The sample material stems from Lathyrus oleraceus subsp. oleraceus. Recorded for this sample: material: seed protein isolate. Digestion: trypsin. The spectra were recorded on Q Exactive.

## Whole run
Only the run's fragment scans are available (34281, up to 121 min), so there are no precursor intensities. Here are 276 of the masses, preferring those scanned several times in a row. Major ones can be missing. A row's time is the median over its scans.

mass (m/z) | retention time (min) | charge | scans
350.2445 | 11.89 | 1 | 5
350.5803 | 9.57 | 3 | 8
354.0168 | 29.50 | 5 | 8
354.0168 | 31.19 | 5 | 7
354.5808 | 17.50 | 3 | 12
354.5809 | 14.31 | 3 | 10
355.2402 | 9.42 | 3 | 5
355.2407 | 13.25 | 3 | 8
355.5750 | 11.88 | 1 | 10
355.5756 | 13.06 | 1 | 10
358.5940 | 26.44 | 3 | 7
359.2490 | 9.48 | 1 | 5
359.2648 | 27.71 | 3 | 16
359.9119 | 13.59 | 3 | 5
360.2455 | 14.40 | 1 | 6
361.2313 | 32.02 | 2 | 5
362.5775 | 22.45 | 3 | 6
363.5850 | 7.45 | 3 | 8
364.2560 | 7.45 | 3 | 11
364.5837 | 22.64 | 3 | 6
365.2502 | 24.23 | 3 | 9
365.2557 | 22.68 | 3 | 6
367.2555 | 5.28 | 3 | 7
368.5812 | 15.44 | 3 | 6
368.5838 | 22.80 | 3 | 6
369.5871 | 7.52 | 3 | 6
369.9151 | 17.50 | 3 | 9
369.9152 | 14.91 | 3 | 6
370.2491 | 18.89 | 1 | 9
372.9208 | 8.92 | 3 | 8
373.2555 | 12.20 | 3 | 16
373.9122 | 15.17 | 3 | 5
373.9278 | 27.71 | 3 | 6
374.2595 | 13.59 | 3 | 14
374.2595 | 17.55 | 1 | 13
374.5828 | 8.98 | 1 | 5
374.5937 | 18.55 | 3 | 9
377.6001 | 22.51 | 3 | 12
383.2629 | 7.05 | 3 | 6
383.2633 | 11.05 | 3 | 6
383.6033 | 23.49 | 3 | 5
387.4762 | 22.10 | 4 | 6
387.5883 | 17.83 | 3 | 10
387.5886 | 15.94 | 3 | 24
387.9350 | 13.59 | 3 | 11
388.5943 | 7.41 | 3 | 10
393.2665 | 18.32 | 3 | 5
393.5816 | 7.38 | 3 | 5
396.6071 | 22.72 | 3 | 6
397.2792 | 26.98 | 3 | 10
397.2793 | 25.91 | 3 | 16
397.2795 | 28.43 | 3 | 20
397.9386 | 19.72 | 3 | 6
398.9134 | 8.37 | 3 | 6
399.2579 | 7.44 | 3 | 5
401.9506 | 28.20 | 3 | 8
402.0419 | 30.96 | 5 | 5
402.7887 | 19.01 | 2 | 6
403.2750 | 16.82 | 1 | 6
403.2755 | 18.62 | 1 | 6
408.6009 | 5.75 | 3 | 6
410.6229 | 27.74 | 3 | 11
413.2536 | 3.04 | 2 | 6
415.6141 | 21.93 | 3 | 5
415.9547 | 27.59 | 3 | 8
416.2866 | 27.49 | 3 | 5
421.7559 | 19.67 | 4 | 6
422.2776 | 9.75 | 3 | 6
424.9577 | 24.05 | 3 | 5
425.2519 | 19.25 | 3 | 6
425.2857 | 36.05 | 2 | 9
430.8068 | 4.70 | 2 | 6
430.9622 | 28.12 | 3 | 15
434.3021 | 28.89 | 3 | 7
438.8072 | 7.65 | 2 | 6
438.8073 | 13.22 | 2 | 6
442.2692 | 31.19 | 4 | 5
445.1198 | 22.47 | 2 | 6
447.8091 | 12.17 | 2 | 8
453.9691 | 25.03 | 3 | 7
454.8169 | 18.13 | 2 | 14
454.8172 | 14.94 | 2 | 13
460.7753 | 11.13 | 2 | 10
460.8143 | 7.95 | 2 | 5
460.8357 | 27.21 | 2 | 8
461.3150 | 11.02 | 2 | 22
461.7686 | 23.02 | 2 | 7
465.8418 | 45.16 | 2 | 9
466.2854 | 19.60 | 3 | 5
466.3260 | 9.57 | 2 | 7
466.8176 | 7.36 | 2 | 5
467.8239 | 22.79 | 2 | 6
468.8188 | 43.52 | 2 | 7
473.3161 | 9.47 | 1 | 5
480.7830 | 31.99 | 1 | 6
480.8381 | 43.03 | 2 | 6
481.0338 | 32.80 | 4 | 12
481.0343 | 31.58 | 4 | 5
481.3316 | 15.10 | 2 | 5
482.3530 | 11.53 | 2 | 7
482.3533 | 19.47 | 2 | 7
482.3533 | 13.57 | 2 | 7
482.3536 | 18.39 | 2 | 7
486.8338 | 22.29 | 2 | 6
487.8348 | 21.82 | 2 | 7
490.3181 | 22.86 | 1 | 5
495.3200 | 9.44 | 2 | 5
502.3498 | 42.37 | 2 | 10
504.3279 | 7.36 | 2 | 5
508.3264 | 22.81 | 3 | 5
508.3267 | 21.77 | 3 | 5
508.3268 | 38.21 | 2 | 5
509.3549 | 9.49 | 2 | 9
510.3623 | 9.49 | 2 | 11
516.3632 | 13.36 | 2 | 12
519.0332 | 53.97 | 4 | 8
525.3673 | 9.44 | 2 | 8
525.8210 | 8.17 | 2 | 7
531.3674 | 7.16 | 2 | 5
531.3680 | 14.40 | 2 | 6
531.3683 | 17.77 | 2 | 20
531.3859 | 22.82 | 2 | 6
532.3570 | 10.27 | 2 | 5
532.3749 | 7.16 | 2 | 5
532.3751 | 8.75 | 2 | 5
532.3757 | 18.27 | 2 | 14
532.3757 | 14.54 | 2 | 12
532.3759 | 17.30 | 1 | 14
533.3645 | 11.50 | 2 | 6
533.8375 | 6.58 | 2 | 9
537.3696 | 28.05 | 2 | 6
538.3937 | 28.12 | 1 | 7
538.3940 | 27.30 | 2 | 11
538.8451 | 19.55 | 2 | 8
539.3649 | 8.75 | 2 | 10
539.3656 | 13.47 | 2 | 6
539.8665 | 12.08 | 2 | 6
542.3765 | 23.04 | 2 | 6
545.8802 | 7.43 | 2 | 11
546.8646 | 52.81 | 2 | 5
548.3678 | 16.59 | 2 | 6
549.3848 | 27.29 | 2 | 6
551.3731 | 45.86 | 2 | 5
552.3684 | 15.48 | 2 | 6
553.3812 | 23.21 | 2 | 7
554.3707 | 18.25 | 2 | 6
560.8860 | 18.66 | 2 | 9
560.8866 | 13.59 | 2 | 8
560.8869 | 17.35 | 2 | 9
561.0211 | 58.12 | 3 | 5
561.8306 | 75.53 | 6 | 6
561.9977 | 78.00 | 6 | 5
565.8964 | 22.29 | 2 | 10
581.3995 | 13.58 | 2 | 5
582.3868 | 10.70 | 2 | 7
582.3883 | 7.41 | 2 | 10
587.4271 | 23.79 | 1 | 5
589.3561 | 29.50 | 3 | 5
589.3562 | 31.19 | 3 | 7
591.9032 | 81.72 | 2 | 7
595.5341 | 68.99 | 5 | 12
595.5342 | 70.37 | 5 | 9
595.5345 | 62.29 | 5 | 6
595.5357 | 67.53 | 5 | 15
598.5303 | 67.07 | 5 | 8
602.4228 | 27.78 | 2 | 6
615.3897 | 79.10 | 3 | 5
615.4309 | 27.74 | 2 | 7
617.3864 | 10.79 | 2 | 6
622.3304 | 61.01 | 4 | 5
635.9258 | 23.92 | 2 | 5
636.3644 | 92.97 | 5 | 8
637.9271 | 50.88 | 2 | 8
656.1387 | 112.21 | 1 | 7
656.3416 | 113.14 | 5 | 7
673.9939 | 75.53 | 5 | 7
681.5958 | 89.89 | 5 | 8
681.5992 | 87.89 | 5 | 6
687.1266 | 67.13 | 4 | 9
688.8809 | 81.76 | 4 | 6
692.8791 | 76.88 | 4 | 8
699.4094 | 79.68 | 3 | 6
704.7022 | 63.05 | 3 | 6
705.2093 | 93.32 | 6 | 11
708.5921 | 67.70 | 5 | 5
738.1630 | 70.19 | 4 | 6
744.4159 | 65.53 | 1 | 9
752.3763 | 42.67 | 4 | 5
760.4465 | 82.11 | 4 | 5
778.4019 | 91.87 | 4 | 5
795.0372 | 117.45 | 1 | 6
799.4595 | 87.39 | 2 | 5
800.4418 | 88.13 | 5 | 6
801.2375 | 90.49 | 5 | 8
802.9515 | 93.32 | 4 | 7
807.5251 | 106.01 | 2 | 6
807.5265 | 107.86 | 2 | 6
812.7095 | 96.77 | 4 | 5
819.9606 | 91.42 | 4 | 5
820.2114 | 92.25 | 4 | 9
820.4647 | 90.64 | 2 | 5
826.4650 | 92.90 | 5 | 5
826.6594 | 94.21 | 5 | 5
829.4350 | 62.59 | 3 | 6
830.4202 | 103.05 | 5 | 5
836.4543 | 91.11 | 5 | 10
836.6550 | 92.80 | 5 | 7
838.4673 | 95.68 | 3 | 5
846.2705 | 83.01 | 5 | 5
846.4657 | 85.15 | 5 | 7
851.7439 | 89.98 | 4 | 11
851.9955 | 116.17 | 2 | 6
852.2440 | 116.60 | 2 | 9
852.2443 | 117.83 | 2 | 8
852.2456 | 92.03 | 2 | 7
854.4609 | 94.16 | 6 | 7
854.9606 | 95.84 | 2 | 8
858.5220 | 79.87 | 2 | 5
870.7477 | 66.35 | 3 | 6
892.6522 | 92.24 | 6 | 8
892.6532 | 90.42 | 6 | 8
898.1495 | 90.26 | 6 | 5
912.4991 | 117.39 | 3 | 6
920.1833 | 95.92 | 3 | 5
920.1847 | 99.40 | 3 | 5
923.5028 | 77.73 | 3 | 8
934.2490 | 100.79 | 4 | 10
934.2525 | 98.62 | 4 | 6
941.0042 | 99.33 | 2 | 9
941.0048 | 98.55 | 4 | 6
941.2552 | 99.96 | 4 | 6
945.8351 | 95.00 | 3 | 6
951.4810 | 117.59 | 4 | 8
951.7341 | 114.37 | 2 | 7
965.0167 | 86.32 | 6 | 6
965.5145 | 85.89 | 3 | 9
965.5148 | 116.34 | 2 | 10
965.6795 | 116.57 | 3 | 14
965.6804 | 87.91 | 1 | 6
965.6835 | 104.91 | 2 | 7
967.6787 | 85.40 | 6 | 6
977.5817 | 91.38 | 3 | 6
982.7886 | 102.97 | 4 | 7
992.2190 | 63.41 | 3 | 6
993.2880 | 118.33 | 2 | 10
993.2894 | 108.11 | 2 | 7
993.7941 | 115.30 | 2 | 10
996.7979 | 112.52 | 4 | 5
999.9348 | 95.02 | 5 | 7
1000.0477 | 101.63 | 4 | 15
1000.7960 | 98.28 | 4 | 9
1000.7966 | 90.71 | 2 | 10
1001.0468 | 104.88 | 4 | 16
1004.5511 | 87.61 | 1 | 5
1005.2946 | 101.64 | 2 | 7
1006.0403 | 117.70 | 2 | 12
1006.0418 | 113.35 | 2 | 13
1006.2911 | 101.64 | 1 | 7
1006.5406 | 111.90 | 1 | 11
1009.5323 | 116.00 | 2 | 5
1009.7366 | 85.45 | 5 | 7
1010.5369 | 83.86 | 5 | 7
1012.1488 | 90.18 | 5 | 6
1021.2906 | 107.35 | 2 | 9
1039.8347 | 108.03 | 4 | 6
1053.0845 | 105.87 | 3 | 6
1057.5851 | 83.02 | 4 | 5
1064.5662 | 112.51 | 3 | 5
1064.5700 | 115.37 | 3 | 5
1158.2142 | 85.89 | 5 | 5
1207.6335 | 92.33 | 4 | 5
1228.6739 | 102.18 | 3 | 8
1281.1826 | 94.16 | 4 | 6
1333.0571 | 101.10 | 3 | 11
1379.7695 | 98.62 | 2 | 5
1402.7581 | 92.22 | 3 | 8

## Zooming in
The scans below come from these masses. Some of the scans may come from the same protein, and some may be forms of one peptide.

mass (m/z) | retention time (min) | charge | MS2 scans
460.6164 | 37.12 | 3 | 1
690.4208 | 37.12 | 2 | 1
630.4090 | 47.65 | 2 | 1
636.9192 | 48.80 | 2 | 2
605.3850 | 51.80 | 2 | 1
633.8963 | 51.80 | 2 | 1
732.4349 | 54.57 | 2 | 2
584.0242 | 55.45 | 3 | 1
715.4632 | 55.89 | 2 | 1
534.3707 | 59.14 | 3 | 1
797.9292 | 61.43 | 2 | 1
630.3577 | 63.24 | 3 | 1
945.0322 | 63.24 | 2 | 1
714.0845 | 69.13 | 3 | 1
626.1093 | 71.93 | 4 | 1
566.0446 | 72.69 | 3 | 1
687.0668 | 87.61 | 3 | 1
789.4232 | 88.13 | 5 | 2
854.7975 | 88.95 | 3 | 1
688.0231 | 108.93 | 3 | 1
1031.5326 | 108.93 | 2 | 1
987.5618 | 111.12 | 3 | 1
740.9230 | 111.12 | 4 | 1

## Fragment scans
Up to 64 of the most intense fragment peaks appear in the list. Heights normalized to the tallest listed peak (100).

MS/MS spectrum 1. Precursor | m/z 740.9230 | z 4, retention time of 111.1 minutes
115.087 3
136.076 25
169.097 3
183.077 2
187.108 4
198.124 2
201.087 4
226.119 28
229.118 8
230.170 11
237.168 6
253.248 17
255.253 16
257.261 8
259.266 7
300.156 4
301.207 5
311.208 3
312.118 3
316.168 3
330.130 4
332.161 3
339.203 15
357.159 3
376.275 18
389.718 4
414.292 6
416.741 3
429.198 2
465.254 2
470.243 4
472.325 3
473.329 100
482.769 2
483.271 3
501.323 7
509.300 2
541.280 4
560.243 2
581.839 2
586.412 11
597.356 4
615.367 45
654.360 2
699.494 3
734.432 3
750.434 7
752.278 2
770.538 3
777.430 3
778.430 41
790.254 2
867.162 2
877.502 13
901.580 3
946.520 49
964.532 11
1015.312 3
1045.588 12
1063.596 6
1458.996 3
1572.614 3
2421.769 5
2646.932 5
Assigned peaks: {"y1 +K(+229.16)": 376.28, "y2 +P": 473.33, "y2++": 237.17, "y3 +L": 586.41, "y4 +L": 699.49, "y5 +A": 770.54, "y6 +M": 901.58, "b1 +(+229.16)-A": 301.21, "b2 +I": 414.29, "b3 +S": 501.32, "b4 +N": 615.37, "b5 +Y": 778.43, "b6 +V": 877.50, "b7 +S": 964.53, "b8 +V": 1063.60, "b4-H2O": 597.36, "b7-H2O": 946.52, "b8-H2O": 1045.59, "a5": 750.43, "int. VS-H2O": 169.10, "int. EA-H2O": 183.08, "int. VS": 187.11, "int. PQ-CO": 198.12, "int. EA": 201.09, "int. PQ": 226.12, "int. VE": 229.12, "int. VEA": 300.16, "int. EAE-H2O": 312.12, "int. IMA": 316.17, "int. EAE": 330.13, "int. PQI": 339.20, "int. MPQ": 357.16, "int. VEAE": 429.20, "int. MPQI": 470.24, "int. PQIMA": 541.28, "int. PQIMAL": 654.36, "imm Y": 136.08, "tag ion": 230.17}
Assignment: (+229.16)-AISNYVSVVEAEVMPQIMALLPK(+229.16) (prob. 0.99)

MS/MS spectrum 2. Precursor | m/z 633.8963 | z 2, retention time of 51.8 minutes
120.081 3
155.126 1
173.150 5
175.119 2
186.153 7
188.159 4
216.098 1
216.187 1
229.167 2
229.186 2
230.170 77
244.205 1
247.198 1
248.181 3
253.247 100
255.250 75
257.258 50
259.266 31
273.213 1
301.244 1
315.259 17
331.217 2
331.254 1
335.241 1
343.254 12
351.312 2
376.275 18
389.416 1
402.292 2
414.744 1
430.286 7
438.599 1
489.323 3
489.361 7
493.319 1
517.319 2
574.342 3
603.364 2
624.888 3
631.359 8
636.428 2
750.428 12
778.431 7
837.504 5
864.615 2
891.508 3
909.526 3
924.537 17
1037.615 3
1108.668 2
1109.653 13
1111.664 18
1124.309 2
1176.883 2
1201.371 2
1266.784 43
Assigned peaks: {"y1 +K(+229.16)": 376.28, "y2 +L": 489.36, "y3 +F": 636.43, "y6 +SGG": 837.50, "y7 +S": 924.54, "b1 +(+229.16)-I": 343.25, "b2 +S": 430.29, "b3 +S": 517.32, "b4 +G": 574.34, "b5 +G": 631.36, "b6 +F": 778.43, "b7 +L": 891.51, "a1": 315.26, "a2": 402.29, "a3": 489.32, "a5": 603.36, "precursor-H2O++": 624.89, "precursor": 1266.78, "imm F": 120.08, "tag ion": 230.17}
Assignment: (+229.16)-ISSGGFLK(+229.16) (prob. 0.99)

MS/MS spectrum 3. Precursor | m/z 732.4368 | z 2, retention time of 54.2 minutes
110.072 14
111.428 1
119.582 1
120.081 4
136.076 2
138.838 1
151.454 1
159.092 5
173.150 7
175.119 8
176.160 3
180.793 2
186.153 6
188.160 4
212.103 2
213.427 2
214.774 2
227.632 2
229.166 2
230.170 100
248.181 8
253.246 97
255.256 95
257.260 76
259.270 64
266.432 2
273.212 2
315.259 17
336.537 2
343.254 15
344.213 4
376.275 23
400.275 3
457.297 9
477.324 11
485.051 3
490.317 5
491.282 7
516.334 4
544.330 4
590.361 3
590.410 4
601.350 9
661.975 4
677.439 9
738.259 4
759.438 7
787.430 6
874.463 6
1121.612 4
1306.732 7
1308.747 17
Assigned peaks: {"y1 +K(+229.16)": 376.28, "y2 +T": 477.32, "y3 +I": 590.41, "y4 +S": 677.44, "y8": 1121.61, "b1 +(+229.16)-I": 343.25, "b2 +N": 457.30, "b3 +S": 544.33, "b4 +G": 601.35, "b5 +W": 787.43, "b6 +S": 874.46, "a1": 315.26, "a3": 516.33, "a5": 759.44, "imm W": 159.09, "tag ion": 230.17}
Assignment: (+229.16)-INSGWSITK(+229.16) (prob. 0.99)

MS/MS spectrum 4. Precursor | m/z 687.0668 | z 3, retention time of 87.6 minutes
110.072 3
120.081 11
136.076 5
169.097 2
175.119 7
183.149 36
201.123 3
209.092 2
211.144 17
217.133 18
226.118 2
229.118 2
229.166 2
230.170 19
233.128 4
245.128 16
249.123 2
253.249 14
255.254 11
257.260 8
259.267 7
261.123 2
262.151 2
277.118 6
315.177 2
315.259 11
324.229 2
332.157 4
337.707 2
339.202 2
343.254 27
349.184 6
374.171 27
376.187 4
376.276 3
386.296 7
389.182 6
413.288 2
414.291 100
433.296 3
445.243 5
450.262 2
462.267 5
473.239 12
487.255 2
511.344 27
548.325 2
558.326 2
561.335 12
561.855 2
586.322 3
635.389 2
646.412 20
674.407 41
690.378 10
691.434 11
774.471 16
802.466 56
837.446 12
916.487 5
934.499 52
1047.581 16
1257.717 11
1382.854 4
Assigned peaks: {"y1 +R": 175.12, "y2 +S": 262.15, "y3 +S": 349.18, "y4 +L": 462.27, "y5 +V": 561.34, "y6 +E": 690.38, "y7 +F": 837.45, "y8 +P": 934.50, "y9 +L": 1047.58, "y11 +PI": 1257.72, "b1 +(+229.16)-L": 343.25, "b2 +A": 414.29, "b3 +P": 511.34, "b4 +Y": 674.41, "b5 +Q": 802.47, "y3-NH3": 332.16, "y4-NH3": 445.24, "y8-H2O": 916.49, "a1": 315.26, "a2": 386.30, "a4": 646.41, "a5": 774.47, "int. AP": 169.10, "int. PI-CO": 183.15, "int. LS": 201.12, "int. PI": 211.14, "int. PF-CO": 217.13, "int. QP": 226.12, "int. EV": 229.12, "int. PY-CO": 233.13, "int. PF": 245.13, "int. FE-CO": 249.12, "int. PY": 261.12, "int. FE": 277.12, "int. PIL": 324.23, "int. QPI": 339.20, "int. PFE": 374.17, "int. FEV": 376.19, "int. PYQ": 389.18, "int. PFEV": 473.24, "int. LPFE": 487.26, "int. PFEVL": 586.32, "imm F": 120.08, "imm Y": 136.08, "tag ion": 230.17}
Assignment: (+229.16)-LAPYQPILPFEVLSSR (prob. 0.99)

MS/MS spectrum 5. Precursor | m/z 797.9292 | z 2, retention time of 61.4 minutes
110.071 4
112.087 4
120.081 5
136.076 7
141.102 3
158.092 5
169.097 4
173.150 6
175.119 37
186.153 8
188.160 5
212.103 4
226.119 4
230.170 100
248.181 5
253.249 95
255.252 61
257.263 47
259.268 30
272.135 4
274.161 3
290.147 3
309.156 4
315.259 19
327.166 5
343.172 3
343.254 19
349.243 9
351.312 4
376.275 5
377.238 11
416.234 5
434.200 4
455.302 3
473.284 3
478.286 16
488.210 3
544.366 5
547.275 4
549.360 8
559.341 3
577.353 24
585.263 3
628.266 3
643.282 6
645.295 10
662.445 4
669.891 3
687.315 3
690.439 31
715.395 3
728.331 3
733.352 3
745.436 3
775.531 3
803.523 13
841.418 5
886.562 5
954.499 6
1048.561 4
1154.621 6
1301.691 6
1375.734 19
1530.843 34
Assigned peaks: {"y1 +R": 175.12, "y2 +D": 290.15, "y4 +GS": 434.20, "y6 +PN": 645.30, "b1 +(+229.16)-F": 377.24, "b2 +T": 478.29, "b3 +V": 577.35, "b4 +L": 690.44, "b5 +L": 803.52, "y1-NH3": 158.09, "y2-H2O": 272.14, "y6-NH3": 628.27, "y7-CH4SO": 728.33, "y8-CH4SO": 841.42, "y9-CH4SO": 954.50, "y11-CH4SO": 1154.62, "b3-H2O": 559.34, "b6-CH4SO": 886.56, "a1": 349.24, "a3": 549.36, "a4": 662.45, "a5": 775.53, "imm R-NH3": 112.09, "imm F": 120.08, "tag ion": 230.17}
Assignment: (+229.16)-FTVLLM(+15.99)PNGSDR (prob. 0.99)

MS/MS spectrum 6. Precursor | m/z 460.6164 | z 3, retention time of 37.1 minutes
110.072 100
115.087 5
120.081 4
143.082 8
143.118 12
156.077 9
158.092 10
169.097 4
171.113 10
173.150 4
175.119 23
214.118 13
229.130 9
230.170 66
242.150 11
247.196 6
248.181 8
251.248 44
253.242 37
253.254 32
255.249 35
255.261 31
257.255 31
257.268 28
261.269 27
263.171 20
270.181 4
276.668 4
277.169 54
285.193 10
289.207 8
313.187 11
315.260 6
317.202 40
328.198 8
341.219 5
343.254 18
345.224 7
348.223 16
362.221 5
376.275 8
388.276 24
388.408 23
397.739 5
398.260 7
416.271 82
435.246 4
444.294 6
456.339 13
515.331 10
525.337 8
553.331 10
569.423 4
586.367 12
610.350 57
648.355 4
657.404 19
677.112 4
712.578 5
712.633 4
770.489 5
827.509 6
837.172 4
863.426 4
Assigned peaks: {"y1 +R": 175.12, "y3 +VA": 345.22, "y4 +V": 444.29, "y5 +A": 515.33, "y6 +A": 586.37, "y7 +A": 657.40, "y8 +I": 770.49, "y9 +G": 827.51, "b1 +(+229.16)-S": 317.20, "b2 +V": 416.27, "b3 +H": 553.33, "b3++": 277.17, "b4 +G": 610.35, "b5++ +I": 362.22, "b6++ +A": 397.74, "y1-NH3": 158.09, "y2-NH3": 229.13, "y3-NH3": 328.20, "b2-H2O": 398.26, "a1": 289.21, "a2": 388.28, "a3": 525.34, "int. AA-CO": 115.09, "int. AA": 143.08, "int. GI-CO": 143.12, "int. GI": 171.11, "int. AAA": 214.12, "int. GIA": 242.15, "int. AVV": 270.18, "int. GIAA": 313.19, "int. AAVV": 341.22, "imm H": 110.07, "tag ion": 230.17}
Assignment: (+229.16)-SVHGIAAAVVAR (prob. 0.99)

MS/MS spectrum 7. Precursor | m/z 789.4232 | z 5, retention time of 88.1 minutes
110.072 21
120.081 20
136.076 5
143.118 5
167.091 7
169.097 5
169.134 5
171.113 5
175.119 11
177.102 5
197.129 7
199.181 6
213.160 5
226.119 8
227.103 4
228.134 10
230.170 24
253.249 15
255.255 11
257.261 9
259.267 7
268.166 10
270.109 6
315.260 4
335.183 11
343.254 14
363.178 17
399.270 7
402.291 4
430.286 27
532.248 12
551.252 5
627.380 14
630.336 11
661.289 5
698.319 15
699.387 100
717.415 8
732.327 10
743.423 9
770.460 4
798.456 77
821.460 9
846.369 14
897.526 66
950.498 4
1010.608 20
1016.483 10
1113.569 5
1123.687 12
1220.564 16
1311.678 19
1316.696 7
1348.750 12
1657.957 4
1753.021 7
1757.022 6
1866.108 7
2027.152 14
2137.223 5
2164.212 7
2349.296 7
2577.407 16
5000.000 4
Assigned peaks: no assignments
Assignment: not identified

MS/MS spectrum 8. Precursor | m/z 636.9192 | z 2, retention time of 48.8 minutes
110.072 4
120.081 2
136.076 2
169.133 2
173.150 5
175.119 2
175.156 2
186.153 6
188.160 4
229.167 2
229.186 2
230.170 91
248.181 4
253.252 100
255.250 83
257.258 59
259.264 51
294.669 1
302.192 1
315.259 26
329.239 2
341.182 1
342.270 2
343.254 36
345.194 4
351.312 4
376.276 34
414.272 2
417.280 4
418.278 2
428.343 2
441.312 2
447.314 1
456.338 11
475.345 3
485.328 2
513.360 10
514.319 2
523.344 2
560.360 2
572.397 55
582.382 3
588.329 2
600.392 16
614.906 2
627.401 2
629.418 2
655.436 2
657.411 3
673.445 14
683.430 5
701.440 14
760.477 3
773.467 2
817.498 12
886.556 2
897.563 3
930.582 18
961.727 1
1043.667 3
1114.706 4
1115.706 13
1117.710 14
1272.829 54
Assigned peaks: {"y1 +K(+229.16)": 376.28, "y2 +V": 475.35, "y3 +P": 572.40, "y4 +T": 673.45, "y5 +S": 760.48, "y6 +G": 817.50, "y7 +L": 930.58, "b1 +(+229.16)-I": 343.25, "b2 +L": 456.34, "b3 +G": 513.36, "b4 +S": 600.39, "b5 +T": 701.44, "b7 +PV": 897.56, "y4-H2O": 655.44, "b4-H2O": 582.38, "b5-H2O": 683.43, "a1": 315.26, "a2": 428.34, "precursor": 1272.83, "tag ion": 230.17}
Assignment: (+229.16)-ILGSTPVK(+229.16) (prob. 0.99)

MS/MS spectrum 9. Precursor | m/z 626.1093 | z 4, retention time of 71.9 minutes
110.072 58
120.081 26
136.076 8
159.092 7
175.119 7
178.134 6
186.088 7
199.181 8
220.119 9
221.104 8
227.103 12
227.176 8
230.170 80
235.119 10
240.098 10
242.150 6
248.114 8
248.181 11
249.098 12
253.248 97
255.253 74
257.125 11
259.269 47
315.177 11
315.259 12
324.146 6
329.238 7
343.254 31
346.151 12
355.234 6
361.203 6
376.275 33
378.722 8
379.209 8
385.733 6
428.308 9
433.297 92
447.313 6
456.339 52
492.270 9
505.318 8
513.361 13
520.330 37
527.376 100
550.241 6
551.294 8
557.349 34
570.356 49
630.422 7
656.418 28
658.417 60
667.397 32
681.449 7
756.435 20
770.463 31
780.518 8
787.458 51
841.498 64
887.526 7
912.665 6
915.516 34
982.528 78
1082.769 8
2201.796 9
Assigned peaks: {"y1 +K(+229.16)": 376.28, "y2 +G": 433.30, "y3 +H": 570.36, "y4 +W": 756.44, "y4++": 378.72, "y6 +PE": 982.53, "b1 +(+229.16)-L": 343.25, "b2 +L": 456.34, "b3 +A": 527.38, "b4 +M": 658.42, "b5 +E": 787.46, "b6 +Q": 915.52, "y7-H2O++": 551.29, "a1": 315.26, "a4": 630.42, "a6": 887.53, "int. LL-CO": 199.18, "int. PE": 227.10, "int. LL": 227.18, "int. HP": 235.12, "int. QL": 242.15, "int. WH": 324.15, "int. QLL": 355.23, "int. IQH": 379.21, "int. HPEW": 550.24, "imm H": 110.07, "imm W": 159.09, "tag ion": 230.17}
Assignment: (+229.16)-LLAMEQLLIQHPEWHGK(+229.16) (prob. 0.99)

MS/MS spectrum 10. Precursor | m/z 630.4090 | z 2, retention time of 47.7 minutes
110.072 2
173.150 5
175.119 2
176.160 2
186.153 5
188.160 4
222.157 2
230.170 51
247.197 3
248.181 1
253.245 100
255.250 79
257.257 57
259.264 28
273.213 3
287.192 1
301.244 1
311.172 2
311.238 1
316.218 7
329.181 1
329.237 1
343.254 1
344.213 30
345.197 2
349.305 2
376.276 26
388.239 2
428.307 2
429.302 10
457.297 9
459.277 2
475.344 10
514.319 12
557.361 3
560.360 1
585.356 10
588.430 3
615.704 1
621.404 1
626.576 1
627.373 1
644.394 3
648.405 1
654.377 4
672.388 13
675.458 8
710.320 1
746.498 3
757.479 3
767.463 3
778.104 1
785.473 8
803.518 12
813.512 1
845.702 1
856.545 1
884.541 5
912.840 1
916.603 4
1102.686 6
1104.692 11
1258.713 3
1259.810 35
Assigned peaks: {"y1 +K(+229.16)": 376.28, "y2 +V": 475.34, "y3 +L": 588.43, "y4 +S": 675.46, "y5 +A": 746.50, "y6 +G": 803.52, "y7 +I": 916.60, "b1 +(+229.16)-N": 344.21, "b2 +I": 457.30, "b3 +G": 514.32, "b4 +A": 585.36, "b5 +S": 672.39, "b6 +L": 785.47, "b7 +V": 884.54, "b5-H2O": 654.38, "b6-H2O": 767.46, "a1": 316.22, "a2": 429.30, "a4": 557.36, "a5": 644.39, "a6": 757.48, "a7": 856.55, "precursor-H2O++": 621.40, "precursor": 1259.81, "int. IGAS": 329.18, "tag ion": 230.17}
Assignment: (+229.16)-NIGASLVK(+229.16) (prob. 0.99)

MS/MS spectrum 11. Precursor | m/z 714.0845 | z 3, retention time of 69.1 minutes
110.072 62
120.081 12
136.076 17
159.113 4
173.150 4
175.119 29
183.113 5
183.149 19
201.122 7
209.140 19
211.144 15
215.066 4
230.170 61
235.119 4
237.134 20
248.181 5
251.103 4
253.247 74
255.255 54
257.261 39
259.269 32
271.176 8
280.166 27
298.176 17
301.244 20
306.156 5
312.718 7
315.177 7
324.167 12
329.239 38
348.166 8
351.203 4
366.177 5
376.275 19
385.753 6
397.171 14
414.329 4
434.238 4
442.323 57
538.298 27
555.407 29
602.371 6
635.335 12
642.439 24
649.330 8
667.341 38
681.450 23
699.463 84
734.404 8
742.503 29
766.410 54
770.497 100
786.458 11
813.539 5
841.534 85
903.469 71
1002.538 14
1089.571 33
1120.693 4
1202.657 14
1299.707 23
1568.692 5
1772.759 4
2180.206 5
Assigned peaks: {"y1 +R": 175.12, "y4 +SYL": 538.30, "y5 +E": 667.34, "y6 +V": 766.41, "y7 +H": 903.47, "y8 +V": 1002.54, "y9 +S": 1089.57, "y10 +L": 1202.66, "y11 +P": 1299.71, "b1 +(+229.16)-V": 329.24, "b2 +I": 442.32, "b3 +L": 555.41, "b4 +S": 642.44, "b5 +G": 699.46, "b6 +A": 770.50, "b7 +A": 841.53, "y2-NH3": 271.18, "y3-NH3": 434.24, "y5-H2O": 649.33, "b5-H2O": 681.45, "b10-H2O": 1120.69, "a1": 301.24, "a2": 414.33, "a6": 742.50, "a7": 813.54, "int. LS-H2O": 183.11, "int. PL-CO": 183.15, "int. LS": 201.12, "int. VH-CO": 209.14, "int. PL": 211.14, "int. VH": 237.13, "int. SY": 251.10, "int. PLS-H2O": 280.17, "int. PLS": 298.18, "int. SVH-H2O": 306.16, "int. SVH": 324.17, "int. HVE-H2O": 348.17, "int. HVE": 366.18, "imm H": 110.07, "imm Y": 136.08, "tag ion": 230.17}
Assignment: (+229.16)-VILSGAAPLSVHVESYLR (prob. 0.99)

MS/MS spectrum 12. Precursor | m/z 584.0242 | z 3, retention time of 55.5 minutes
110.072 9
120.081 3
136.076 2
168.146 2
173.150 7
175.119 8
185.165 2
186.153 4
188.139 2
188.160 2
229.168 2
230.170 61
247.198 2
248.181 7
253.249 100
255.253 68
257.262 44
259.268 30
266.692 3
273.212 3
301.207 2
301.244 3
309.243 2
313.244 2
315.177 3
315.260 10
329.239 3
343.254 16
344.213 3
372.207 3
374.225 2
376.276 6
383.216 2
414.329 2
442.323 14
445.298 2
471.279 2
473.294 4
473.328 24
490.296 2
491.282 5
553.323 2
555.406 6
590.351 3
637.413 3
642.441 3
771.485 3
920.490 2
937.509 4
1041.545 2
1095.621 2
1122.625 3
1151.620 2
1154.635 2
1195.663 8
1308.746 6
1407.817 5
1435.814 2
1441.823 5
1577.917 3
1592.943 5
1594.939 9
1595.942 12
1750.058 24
Assigned peaks: {"y1 +K[+229.1629]": 376.28, "y2 +P": 473.33, "y4++ +C[+45.9877]K[+229.1629]": 490.30, "y6 +SE": 1195.66, "y7 +I": 1308.75, "y8 +V": 1407.82, "b1 +[+229.1629]-L": 343.25, "b2 +V": 442.32, "b3 +I": 555.41, "b4 +S": 642.44, "b5 +E": 771.49, "b6 +C[+45.9877]": 920.49, "a1": 315.26, "a2": 414.33, "precursor": 1750.06, "tag ion": 230.17}
Assignment: [+229.1629]-LVISEC[+45.9877]K[+229.1629]PK[+229.1629] (prob. 0.90)

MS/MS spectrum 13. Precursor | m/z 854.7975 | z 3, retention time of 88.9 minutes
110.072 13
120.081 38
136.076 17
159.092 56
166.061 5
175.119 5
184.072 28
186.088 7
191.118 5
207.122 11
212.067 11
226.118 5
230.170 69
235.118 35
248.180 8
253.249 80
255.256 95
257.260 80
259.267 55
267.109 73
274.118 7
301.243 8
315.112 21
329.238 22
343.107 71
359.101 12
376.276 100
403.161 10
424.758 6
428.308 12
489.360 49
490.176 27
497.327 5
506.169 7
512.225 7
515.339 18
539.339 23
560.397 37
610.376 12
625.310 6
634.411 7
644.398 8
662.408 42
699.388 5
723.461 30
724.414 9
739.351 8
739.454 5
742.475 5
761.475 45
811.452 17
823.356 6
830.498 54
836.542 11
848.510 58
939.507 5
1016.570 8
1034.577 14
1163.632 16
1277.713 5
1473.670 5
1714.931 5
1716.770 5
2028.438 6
Assigned peaks: {"y1 +K(+229.16)": 376.28, "y2 +Y": 539.34, "y3 +A": 610.38, "y4 +N": 724.41, "y5 +S": 811.45, "y6 +Q": 939.51, "b1 +(+229.16)-V": 329.24, "b2 +V": 428.31, "b3 +S": 515.34, "b4 +F": 662.41, "b5 +V": 761.48, "b6 +S": 848.51, "b8 +WE": 1163.63, "b3-H2O": 497.33, "b4-H2O": 644.40, "b6-H2O": 830.50, "b7-H2O": 1016.57, "a1": 301.24, "a4": 634.41, "int. SWE": 403.16, "imm F": 120.08, "imm Y": 136.08, "imm W": 159.09, "tag ion": 230.17}
Assignment: (+229.16)-VVSFVSWELFAEQSNAYK(+229.16) (prob. 0.99)

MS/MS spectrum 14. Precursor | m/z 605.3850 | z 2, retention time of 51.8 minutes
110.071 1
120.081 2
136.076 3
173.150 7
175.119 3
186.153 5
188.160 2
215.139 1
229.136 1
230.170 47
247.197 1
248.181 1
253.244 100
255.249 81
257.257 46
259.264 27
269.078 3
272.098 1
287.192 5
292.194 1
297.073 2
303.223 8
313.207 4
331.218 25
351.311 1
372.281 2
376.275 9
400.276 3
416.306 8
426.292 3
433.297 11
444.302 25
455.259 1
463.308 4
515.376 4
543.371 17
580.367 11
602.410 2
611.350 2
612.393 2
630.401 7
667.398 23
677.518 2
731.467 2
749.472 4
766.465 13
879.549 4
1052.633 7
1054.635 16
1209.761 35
Assigned peaks: {"y1 +K(+229.16)": 376.28, "y2 +G": 433.30, "y3 +F": 580.37, "y4 +S": 667.40, "y5 +V": 766.47, "y6 +I": 879.55, "b1 +(+229.16)-T": 331.22, "b2 +I": 444.30, "b3 +V": 543.37, "b4 +S": 630.40, "b2-H2O": 426.29, "b4-H2O": 612.39, "a1": 303.22, "a2": 416.31, "a3": 515.38, "a4": 602.41, "precursor": 1209.76, "imm F": 120.08, "tag ion": 230.17}
Assignment: (+229.16)-TIVSFGK(+229.16) (prob. 0.85); alternatively (+229.16)-TLVSFGK(+229.16) (prob. 0.10)

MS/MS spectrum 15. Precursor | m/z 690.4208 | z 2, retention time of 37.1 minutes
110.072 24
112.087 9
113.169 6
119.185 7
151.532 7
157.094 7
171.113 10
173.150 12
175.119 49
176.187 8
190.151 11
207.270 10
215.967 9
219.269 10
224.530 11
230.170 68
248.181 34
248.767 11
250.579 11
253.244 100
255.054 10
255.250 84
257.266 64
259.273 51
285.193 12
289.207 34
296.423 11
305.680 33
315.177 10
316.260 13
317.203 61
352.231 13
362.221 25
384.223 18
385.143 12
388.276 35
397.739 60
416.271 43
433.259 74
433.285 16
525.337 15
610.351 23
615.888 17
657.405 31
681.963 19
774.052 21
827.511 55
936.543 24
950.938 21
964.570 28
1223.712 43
The same neutral mass as scan 6, in a different charge state and at about the same time. The peaks in common include that scan's b1, b2, b4, b6++, y1, y7 and y9.
Assigned peaks: {"y1 +R": 175.12, "y7": 657.41, "y9 +GI": 827.51, "y10 +H": 964.57, "b1 +(+229.16)-S": 317.20, "b2 +V": 416.27, "b4 +HG": 610.35, "b6++ +IA": 397.74, "b7++ +A": 433.26, "b8 +A": 936.54, "a1": 289.21, "a2": 388.28, "a3": 525.34, "int. GI": 171.11, "imm H": 110.07, "imm R-NH3": 112.09, "tag ion": 230.17}
Assignment: (+229.16)-SVHGIAAAVVAR (prob. 0.99)

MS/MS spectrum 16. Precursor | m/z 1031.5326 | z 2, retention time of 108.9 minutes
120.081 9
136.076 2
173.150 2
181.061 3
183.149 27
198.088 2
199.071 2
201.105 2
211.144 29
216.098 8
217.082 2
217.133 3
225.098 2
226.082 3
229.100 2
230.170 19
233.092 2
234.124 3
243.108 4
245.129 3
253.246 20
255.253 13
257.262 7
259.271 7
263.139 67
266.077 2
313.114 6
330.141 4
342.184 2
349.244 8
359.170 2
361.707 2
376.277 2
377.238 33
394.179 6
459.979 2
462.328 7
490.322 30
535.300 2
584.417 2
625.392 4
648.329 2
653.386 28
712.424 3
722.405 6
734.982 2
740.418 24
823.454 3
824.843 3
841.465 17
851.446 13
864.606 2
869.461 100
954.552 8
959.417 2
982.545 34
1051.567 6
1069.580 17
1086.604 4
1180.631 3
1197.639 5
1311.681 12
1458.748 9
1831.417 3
Assigned peaks: {"y2 +PF": 263.14, "y3 +M": 394.18, "b1 +(+229.16)-F": 377.24, "b2 +I": 490.32, "b3 +Y": 653.39, "b4 +S": 740.42, "b5 +E": 869.46, "b6 +I": 982.55, "b7 +S": 1069.58, "b8 +Q": 1197.64, "b9 +N": 1311.68, "b10 +F": 1458.75, "y2-H2O": 245.13, "b4-H2O": 722.41, "b5-H2O": 851.45, "b7-H2O": 1051.57, "a1": 349.24, "a2": 462.33, "a3": 625.39, "a4": 712.42, "a5": 841.47, "a6": 954.55, "int. PI-CO": 183.15, "int. SQ-H2O": 198.09, "int. SE-H2O": 199.07, "int. MP-CO": 201.11, "int. PI": 211.14, "int. SQ": 216.10, "int. SE": 217.08, "int. MP": 229.10, "int. QN": 243.11, "int. SQN": 330.14, "int. PIM": 342.18, "int. NFP": 359.17, "imm F": 120.08, "imm Y": 136.08, "tag ion": 230.17}
Assignment: (+229.16)-FIYSEISQNFPIMPF (prob. 0.99)

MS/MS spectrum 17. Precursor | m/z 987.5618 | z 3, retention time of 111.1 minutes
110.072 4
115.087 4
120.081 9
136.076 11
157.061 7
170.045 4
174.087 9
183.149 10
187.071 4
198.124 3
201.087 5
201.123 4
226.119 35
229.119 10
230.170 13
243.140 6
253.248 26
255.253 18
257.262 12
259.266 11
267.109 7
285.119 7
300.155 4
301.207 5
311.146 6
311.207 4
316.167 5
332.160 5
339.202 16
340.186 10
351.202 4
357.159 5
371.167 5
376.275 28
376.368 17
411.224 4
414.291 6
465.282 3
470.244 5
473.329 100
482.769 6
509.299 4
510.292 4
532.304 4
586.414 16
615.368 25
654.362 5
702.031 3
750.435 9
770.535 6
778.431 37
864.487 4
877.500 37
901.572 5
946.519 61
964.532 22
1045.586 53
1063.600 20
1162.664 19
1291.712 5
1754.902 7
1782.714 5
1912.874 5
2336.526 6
Same neutral mass as scan 1, at another charge and at about the same time. Recurring here: scan 1's b6, b7, b8, y1, y2, y3, y5 and y6.
Assigned peaks: {"y1 +K(+229.16)": 376.28, "y2 +P": 473.33, "y3 +L": 586.41, "y5 +AL": 770.54, "y6 +M": 901.57, "b1 +(+229.16)-A": 301.21, "b2 +I": 414.29, "b4 +SN": 615.37, "b5 +Y": 778.43, "b6 +V": 877.50, "b7 +S": 964.53, "b8 +V": 1063.60, "b9 +V": 1162.66, "b10 +E": 1291.71, "b7-H2O": 946.52, "b8-H2O": 1045.59, "a5": 750.44, "int. PQ-CO": 198.12, "int. EA": 201.09, "int. IS": 201.12, "int. PQ": 226.12, "int. VE": 229.12, "int. VEA": 300.16, "int. IMA": 316.17, "int. PQI": 339.20, "int. MPQ": 357.16, "int. MPQI": 470.24, "int. PQIMAL": 654.36, "imm Y": 136.08, "tag ion": 230.17}
Assignment: (+229.16)-AISNYVSVVEAEVMPQIMALLPK(+229.16) (prob. 0.99)

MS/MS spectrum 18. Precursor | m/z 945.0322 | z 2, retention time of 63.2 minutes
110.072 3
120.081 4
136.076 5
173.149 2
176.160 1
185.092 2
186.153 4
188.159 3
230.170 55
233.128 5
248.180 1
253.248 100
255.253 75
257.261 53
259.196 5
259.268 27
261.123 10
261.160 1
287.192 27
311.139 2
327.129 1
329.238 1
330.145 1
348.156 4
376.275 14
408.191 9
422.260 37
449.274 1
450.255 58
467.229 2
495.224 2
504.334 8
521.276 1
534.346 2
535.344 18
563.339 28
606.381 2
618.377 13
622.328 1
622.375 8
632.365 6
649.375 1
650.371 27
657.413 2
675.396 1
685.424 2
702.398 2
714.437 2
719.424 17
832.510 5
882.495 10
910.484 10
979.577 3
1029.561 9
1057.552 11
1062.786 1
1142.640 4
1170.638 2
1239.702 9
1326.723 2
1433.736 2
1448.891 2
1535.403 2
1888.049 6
Assigned peaks: {"y1 +K(+229.16)": 376.28, "y2 +Q": 504.33, "y3 +N": 618.38, "y4 +T": 719.42, "y5 +I": 832.51, "y6 +F": 979.58, "y7 +Y": 1142.64, "y8 +P": 1239.70, "y9 +S": 1326.72, "b1 +(+229.16)-G": 287.19, "b2 +Y": 450.26, "b3 +I": 563.34, "b4 +S": 650.37, "b6 +PY": 910.48, "b7 +F": 1057.55, "b8 +I": 1170.64, "y4-NH3": 702.40, "b4-H2O": 632.37, "a1": 259.20, "a2": 422.26, "a3": 535.34, "a4": 622.38, "a6": 882.50, "a7": 1029.56, "int. SP": 185.09, "int. PY-CO": 233.13, "int. PY": 261.12, "int. FI": 261.16, "int. YF": 311.14, "int. SPY-H2O": 330.15, "int. SPY": 348.16, "int. PYF": 408.19, "int. SPYF": 495.22, "int. PYFI": 521.28, "imm F": 120.08, "imm Y": 136.08, "tag ion": 230.17}
Assignment: (+229.16)-GYISPYFITNQK(+229.16) (prob. 0.99)

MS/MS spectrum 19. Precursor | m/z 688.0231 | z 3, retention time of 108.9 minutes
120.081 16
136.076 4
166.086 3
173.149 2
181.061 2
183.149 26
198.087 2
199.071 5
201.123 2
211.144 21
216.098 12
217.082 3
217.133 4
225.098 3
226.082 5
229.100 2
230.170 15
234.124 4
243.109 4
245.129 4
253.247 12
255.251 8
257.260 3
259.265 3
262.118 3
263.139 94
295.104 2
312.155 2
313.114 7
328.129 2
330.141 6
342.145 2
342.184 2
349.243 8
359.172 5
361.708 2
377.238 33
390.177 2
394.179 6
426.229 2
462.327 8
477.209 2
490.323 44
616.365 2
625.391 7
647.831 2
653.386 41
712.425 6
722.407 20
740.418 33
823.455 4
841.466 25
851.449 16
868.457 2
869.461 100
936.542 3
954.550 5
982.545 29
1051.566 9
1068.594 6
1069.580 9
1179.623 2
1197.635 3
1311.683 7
The same neutral mass as scan 16, at another charge and at about the same time. Shared peaks include scan 16's b4, b5, b6, b7, b8, b9, y2 and y3.
Assigned peaks: {"y1 +F": 166.09, "y2 +P": 263.14, "y3 +M": 394.18, "b1 +(+229.16)-F": 377.24, "b2 +I": 490.32, "b3 +Y": 653.39, "b4 +S": 740.42, "b5 +E": 869.46, "b6 +I": 982.55, "b7 +S": 1069.58, "b8 +Q": 1197.64, "b9 +N": 1311.68, "y2-H2O": 245.13, "b4-H2O": 722.41, "b5-H2O": 851.45, "b7-H2O": 1051.57, "b8-H2O": 1179.62, "a1": 349.24, "a2": 462.33, "a3": 625.39, "a4": 712.43, "a5": 841.47, "a6": 954.55, "int. PI-CO": 183.15, "int. SQ-H2O": 198.09, "int. SE-H2O": 199.07, "int. IS": 201.12, "int. PI": 211.14, "int. SQ": 216.10, "int. SE": 217.08, "int. MP": 229.10, "int. NF-CO": 234.12, "int. QN": 243.11, "int. NF": 262.12, "int. SQN": 330.14, "int. PIM": 342.18, "int. NFP": 359.17, "int. QNF": 390.18, "int. SQNF": 477.21, "imm F": 120.08, "imm Y": 136.08, "tag ion": 230.17}
Assignment: (+229.16)-FIYSEISQNFPIMPF (prob. 0.99)

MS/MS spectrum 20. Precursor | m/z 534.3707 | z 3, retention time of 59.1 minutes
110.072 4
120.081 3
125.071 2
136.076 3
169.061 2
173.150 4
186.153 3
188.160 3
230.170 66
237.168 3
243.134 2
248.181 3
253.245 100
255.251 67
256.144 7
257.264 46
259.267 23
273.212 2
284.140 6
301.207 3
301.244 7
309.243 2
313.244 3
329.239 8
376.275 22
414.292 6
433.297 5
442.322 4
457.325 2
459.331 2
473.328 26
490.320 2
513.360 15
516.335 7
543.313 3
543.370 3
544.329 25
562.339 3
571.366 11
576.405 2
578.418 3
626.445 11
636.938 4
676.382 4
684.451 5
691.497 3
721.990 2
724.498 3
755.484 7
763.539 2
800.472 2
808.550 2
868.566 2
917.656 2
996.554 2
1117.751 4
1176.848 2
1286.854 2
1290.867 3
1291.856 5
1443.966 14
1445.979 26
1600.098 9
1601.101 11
Assigned peaks: {"y1 +K(+229.16)": 376.28, "y4 +ALK(+229.16)": 917.66, "y4++": 459.33, "y7++ +LEL": 636.94, "b1 +(+229.16)-V": 329.24, "b2 +L": 442.32, "b3 +E": 571.37, "b4 +L": 684.45, "b5 +A": 755.48, "b6 +L": 868.57, "a1": 301.24, "a3": 543.37, "precursor": 1601.10, "tag ion": 230.17}
Assignment: (+229.16)-VLELALK(+229.16)K(+229.16) (prob. 0.90)
Further peaks fit a co-eluting peptide: (+229.16)-AIVIVTVNEGK(+229.16) [z=3] - b2 414.29, y2 433.30, b3 513.36, y3 562.34, b4 626.45, y4 676.38

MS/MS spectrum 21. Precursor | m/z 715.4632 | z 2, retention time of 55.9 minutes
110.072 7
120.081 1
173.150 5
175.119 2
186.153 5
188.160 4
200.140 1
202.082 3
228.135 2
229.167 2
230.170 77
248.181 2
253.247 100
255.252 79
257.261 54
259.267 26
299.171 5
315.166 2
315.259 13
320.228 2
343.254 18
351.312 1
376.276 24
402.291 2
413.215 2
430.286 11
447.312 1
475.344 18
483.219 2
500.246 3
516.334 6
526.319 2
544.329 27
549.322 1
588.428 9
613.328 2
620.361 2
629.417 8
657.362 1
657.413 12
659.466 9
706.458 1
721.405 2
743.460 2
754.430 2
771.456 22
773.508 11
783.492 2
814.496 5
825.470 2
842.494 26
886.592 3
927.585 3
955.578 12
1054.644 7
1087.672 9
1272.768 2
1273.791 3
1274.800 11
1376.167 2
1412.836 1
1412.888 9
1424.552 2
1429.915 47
Assigned peaks: {"y1 +K(+229.16)": 376.28, "y2 +V": 475.34, "y3 +I": 588.43, "y4 +A": 659.47, "y5 +N": 773.51, "y6 +I": 886.59, "y8 +SN": 1087.67, "b1 +(+229.16)-I": 343.25, "b2 +S": 430.29, "b3 +N": 544.33, "b4 +I": 657.41, "b5 +N": 771.46, "b6 +A": 842.49, "b7 +I": 955.58, "b8 +V": 1054.64, "b3-H2O": 526.32, "b5-NH3": 754.43, "b6-NH3": 825.47, "a1": 315.26, "a2": 402.29, "a3": 516.33, "a4": 629.42, "a5": 743.46, "a6": 814.50, "a7": 927.59, "precursor-H2O++": 706.46, "precursor": 1429.92, "int. INA": 299.17, "int. SNI": 315.17, "int. NINA": 413.22, "tag ion": 230.17}
Assignment: (+229.16)-ISNINAIVK(+229.16) (prob. 0.99)

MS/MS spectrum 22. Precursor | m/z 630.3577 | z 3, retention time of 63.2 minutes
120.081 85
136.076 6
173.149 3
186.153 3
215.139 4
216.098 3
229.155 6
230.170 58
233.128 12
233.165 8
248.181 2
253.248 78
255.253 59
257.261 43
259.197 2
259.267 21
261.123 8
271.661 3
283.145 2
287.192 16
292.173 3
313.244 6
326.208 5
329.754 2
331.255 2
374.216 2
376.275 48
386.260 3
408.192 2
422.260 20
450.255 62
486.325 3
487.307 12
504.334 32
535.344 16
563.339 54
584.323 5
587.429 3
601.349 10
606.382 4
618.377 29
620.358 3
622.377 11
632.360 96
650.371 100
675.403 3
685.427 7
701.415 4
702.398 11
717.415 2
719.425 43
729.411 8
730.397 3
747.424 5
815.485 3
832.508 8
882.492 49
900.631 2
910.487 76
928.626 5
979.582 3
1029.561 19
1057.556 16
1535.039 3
The same neutral mass as scan 18, at another charge and at about the same time. Recurring here: scan 18's b6, b7, y1, y2, y3, y4, y5 and y6.
Assigned peaks: {"y1 +K(+229.16)": 376.28, "y2 +Q": 504.33, "y3 +N": 618.38, "y4 +T": 719.43, "y5 +I": 832.51, "y6 +F": 979.58, "b1 +(+229.16)-G": 287.19, "b2 +Y": 450.26, "b3 +I": 563.34, "b4 +S": 650.37, "b5 +P": 747.42, "b6 +Y": 910.49, "b7 +F": 1057.56, "y2-H2O": 486.33, "y2-NH3": 487.31, "y3-NH3": 601.35, "y4-H2O": 701.42, "y4-NH3": 702.40, "y5-NH3": 815.49, "b4-H2O": 632.36, "b5-H2O": 729.41, "a1": 259.20, "a2": 422.26, "a3": 535.34, "a4": 622.38, "a6": 882.49, "a7": 1029.56, "int. IT": 215.14, "int. TN": 216.10, "int. PY-CO": 233.13, "int. PY": 261.12, "int. PYF": 408.19, "imm F": 120.08, "imm Y": 136.08, "tag ion": 230.17}
Assignment: (+229.16)-GYISPYFITNQK(+229.16) (prob. 0.99)

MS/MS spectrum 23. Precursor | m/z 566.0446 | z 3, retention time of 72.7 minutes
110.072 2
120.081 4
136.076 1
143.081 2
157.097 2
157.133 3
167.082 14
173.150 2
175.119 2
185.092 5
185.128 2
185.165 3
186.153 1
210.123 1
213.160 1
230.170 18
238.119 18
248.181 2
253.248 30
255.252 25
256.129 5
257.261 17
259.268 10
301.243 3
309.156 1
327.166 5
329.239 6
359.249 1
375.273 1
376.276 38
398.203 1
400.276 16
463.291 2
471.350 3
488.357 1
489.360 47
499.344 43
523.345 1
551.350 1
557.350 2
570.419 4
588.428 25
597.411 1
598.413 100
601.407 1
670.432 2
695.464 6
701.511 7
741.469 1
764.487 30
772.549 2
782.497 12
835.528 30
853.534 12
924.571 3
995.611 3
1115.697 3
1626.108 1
Assigned peaks: {"y1 +K(+229.16)": 376.28, "y2 +I": 489.36, "y3 +V": 588.43, "y4 +L": 701.51, "y5 +A": 772.55, "b1 +(+229.16)-V": 329.24, "b2 +A": 400.28, "b3 +V": 499.34, "b4 +V": 598.41, "b5 +P": 695.46, "b6 +S": 782.50, "b7 +A": 853.53, "b8 +A": 924.57, "b9 +A": 995.61, "y1-NH3": 359.25, "y3-H2O": 570.42, "b6-H2O": 764.49, "b7-H2O": 835.53, "a1": 301.24, "a3": 471.35, "int. AA": 143.08, "int. PS-CO": 157.10, "int. AL-CO": 157.13, "int. PS-H2O": 167.08, "int. PS": 185.09, "int. AL": 185.13, "int. LV-CO": 185.17, "int. LV": 213.16, "int. PSA-H2O": 238.12, "int. PSA": 256.13, "int. PSAA": 327.17, "int. PSAAA": 398.20, "tag ion": 230.17}
Assignment: (+229.16)-VAVVPSAAALVIK(+229.16) (prob. 0.99)

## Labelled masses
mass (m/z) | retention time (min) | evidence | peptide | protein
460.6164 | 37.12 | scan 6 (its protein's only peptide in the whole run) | (+229.16)-SVHGIAAAVVAR | Superoxide dismutase copper chaperone (A0A9D5AQ83) (rests on one peptide)
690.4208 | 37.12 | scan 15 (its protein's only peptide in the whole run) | (+229.16)-SVHGIAAAVVAR | Superoxide dismutase copper chaperone (A0A9D5AQ83) (rests on one peptide)
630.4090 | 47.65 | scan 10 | (+229.16)-NIGASLVK(+229.16) | Chaperonin CPN60-2, mitochondrial (A0A9D5ABC0)
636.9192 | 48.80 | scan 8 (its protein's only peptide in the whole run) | (+229.16)-ILGSTPVK(+229.16) | Superoxide dismutase copper chaperone (A0A9D5AQ83) (rests on one peptide)
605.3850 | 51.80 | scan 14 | (+229.16)-TIVSFGK(+229.16) | Long-chain-fatty-acid--CoA ligase (A0A9D5BD63)
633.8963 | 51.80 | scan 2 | (+229.16)-ISSGGFLK(+229.16) | Long-chain-fatty-acid--CoA ligase (A0A9D5BD63)
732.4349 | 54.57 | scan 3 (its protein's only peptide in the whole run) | (+229.16)-INSGWSITK(+229.16) | FAS1 domain-containing protein (A0A9D4Y829) (rests on one peptide)
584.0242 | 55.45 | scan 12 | [+229.1629]-LVISEC[+45.9877]K[+229.1629]PK[+229.1629] | ERBB-3 BINDING PROTEIN 1 (A0A9D4X406)
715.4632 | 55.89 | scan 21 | (+229.16)-ISNINAIVK(+229.16) | Chaperonin CPN60-2, mitochondrial (A0A9D5ABC0)
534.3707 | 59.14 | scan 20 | (+229.16)-VLELALK(+229.16)K(+229.16) | Chaperonin CPN60-2, mitochondrial (A0A9D5ABC0)
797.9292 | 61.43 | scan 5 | (+229.16)-FTVLLM(+15.99)PNGSDR | ERBB-3 BINDING PROTEIN 1 (A0A9D4X406)
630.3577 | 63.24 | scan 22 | (+229.16)-GYISPYFITNQK(+229.16) | Chaperonin CPN60-2, mitochondrial (A0A9D5ABC0)
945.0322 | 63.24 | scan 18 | (+229.16)-GYISPYFITNQK(+229.16) | Chaperonin CPN60-2, mitochondrial (A0A9D5ABC0)
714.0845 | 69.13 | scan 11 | (+229.16)-VILSGAAPLSVHVESYLR | Long-chain-fatty-acid--CoA ligase (A0A9D5BD63)
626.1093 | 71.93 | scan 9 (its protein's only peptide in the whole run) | (+229.16)-LLAMEQLLIQHPEWHGK(+229.16) | alpha,alpha-trehalose-phosphate synthase (UDP-forming) (A0A9D4VFK7) (rests on one peptide)
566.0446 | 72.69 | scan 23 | (+229.16)-VAVVPSAAALVIK(+229.16) | 60S ribosomal protein L12-3 (A0A9D4VX85)
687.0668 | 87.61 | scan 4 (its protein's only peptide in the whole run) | (+229.16)-LAPYQPILPFEVLSSR | histidinol-phosphate transaminase (A0A9D5BHR9) (rests on one peptide)
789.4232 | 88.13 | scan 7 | not assigned | -
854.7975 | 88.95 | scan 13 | (+229.16)-VVSFVSWELFAEQSNAYK(+229.16) | transketolase (A0A9D4VXU0)
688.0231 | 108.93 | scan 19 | (+229.16)-FIYSEISQNFPIMPF | ERBB-3 BINDING PROTEIN 1 (A0A9D4X406)
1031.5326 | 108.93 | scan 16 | (+229.16)-FIYSEISQNFPIMPF | ERBB-3 BINDING PROTEIN 1 (A0A9D4X406)
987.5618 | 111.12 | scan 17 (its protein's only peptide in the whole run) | (+229.16)-AISNYVSVVEAEVMPQIMALLPK(+229.16) | Transportin mos14 (A0A9D4X963) (rests on one peptide)
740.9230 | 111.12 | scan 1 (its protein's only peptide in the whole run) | (+229.16)-AISNYVSVVEAEVMPQIMALLPK(+229.16) | Transportin mos14 (A0A9D4X963) (rests on one peptide)

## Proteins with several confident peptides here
- Scans 2, 11 and 14: 3 peptides of Long-chain-fatty-acid--CoA ligase (KIW84_025425, A0A9D5BD63). These scans cover residues 177-183, 336-343 and 389-406 of its 662 residues.
- Scans 5, 12, 16 and 19: 3 peptides of ERBB-3 BINDING PROTEIN 1 (KIW84_056729, A0A9D4X406). These scans cover residues 35-43, 261-275 and 317-328 of its 396 residues.
- Scans 6, 8 and 15: 2 peptides of Superoxide dismutase copper chaperone (KIW84_042147, A0A9D5AQ83). These scans cover residues 123-130 and 271-282 of its 314 residues.
- Scans 10, 18, 20, 21 and 22: 4 peptides of Chaperonin CPN60-2, mitochondrial (KIW84_064624, A0A9D5ABC0). These scans cover residues 99-106, 229-240 and 258-274 of its 579 residues.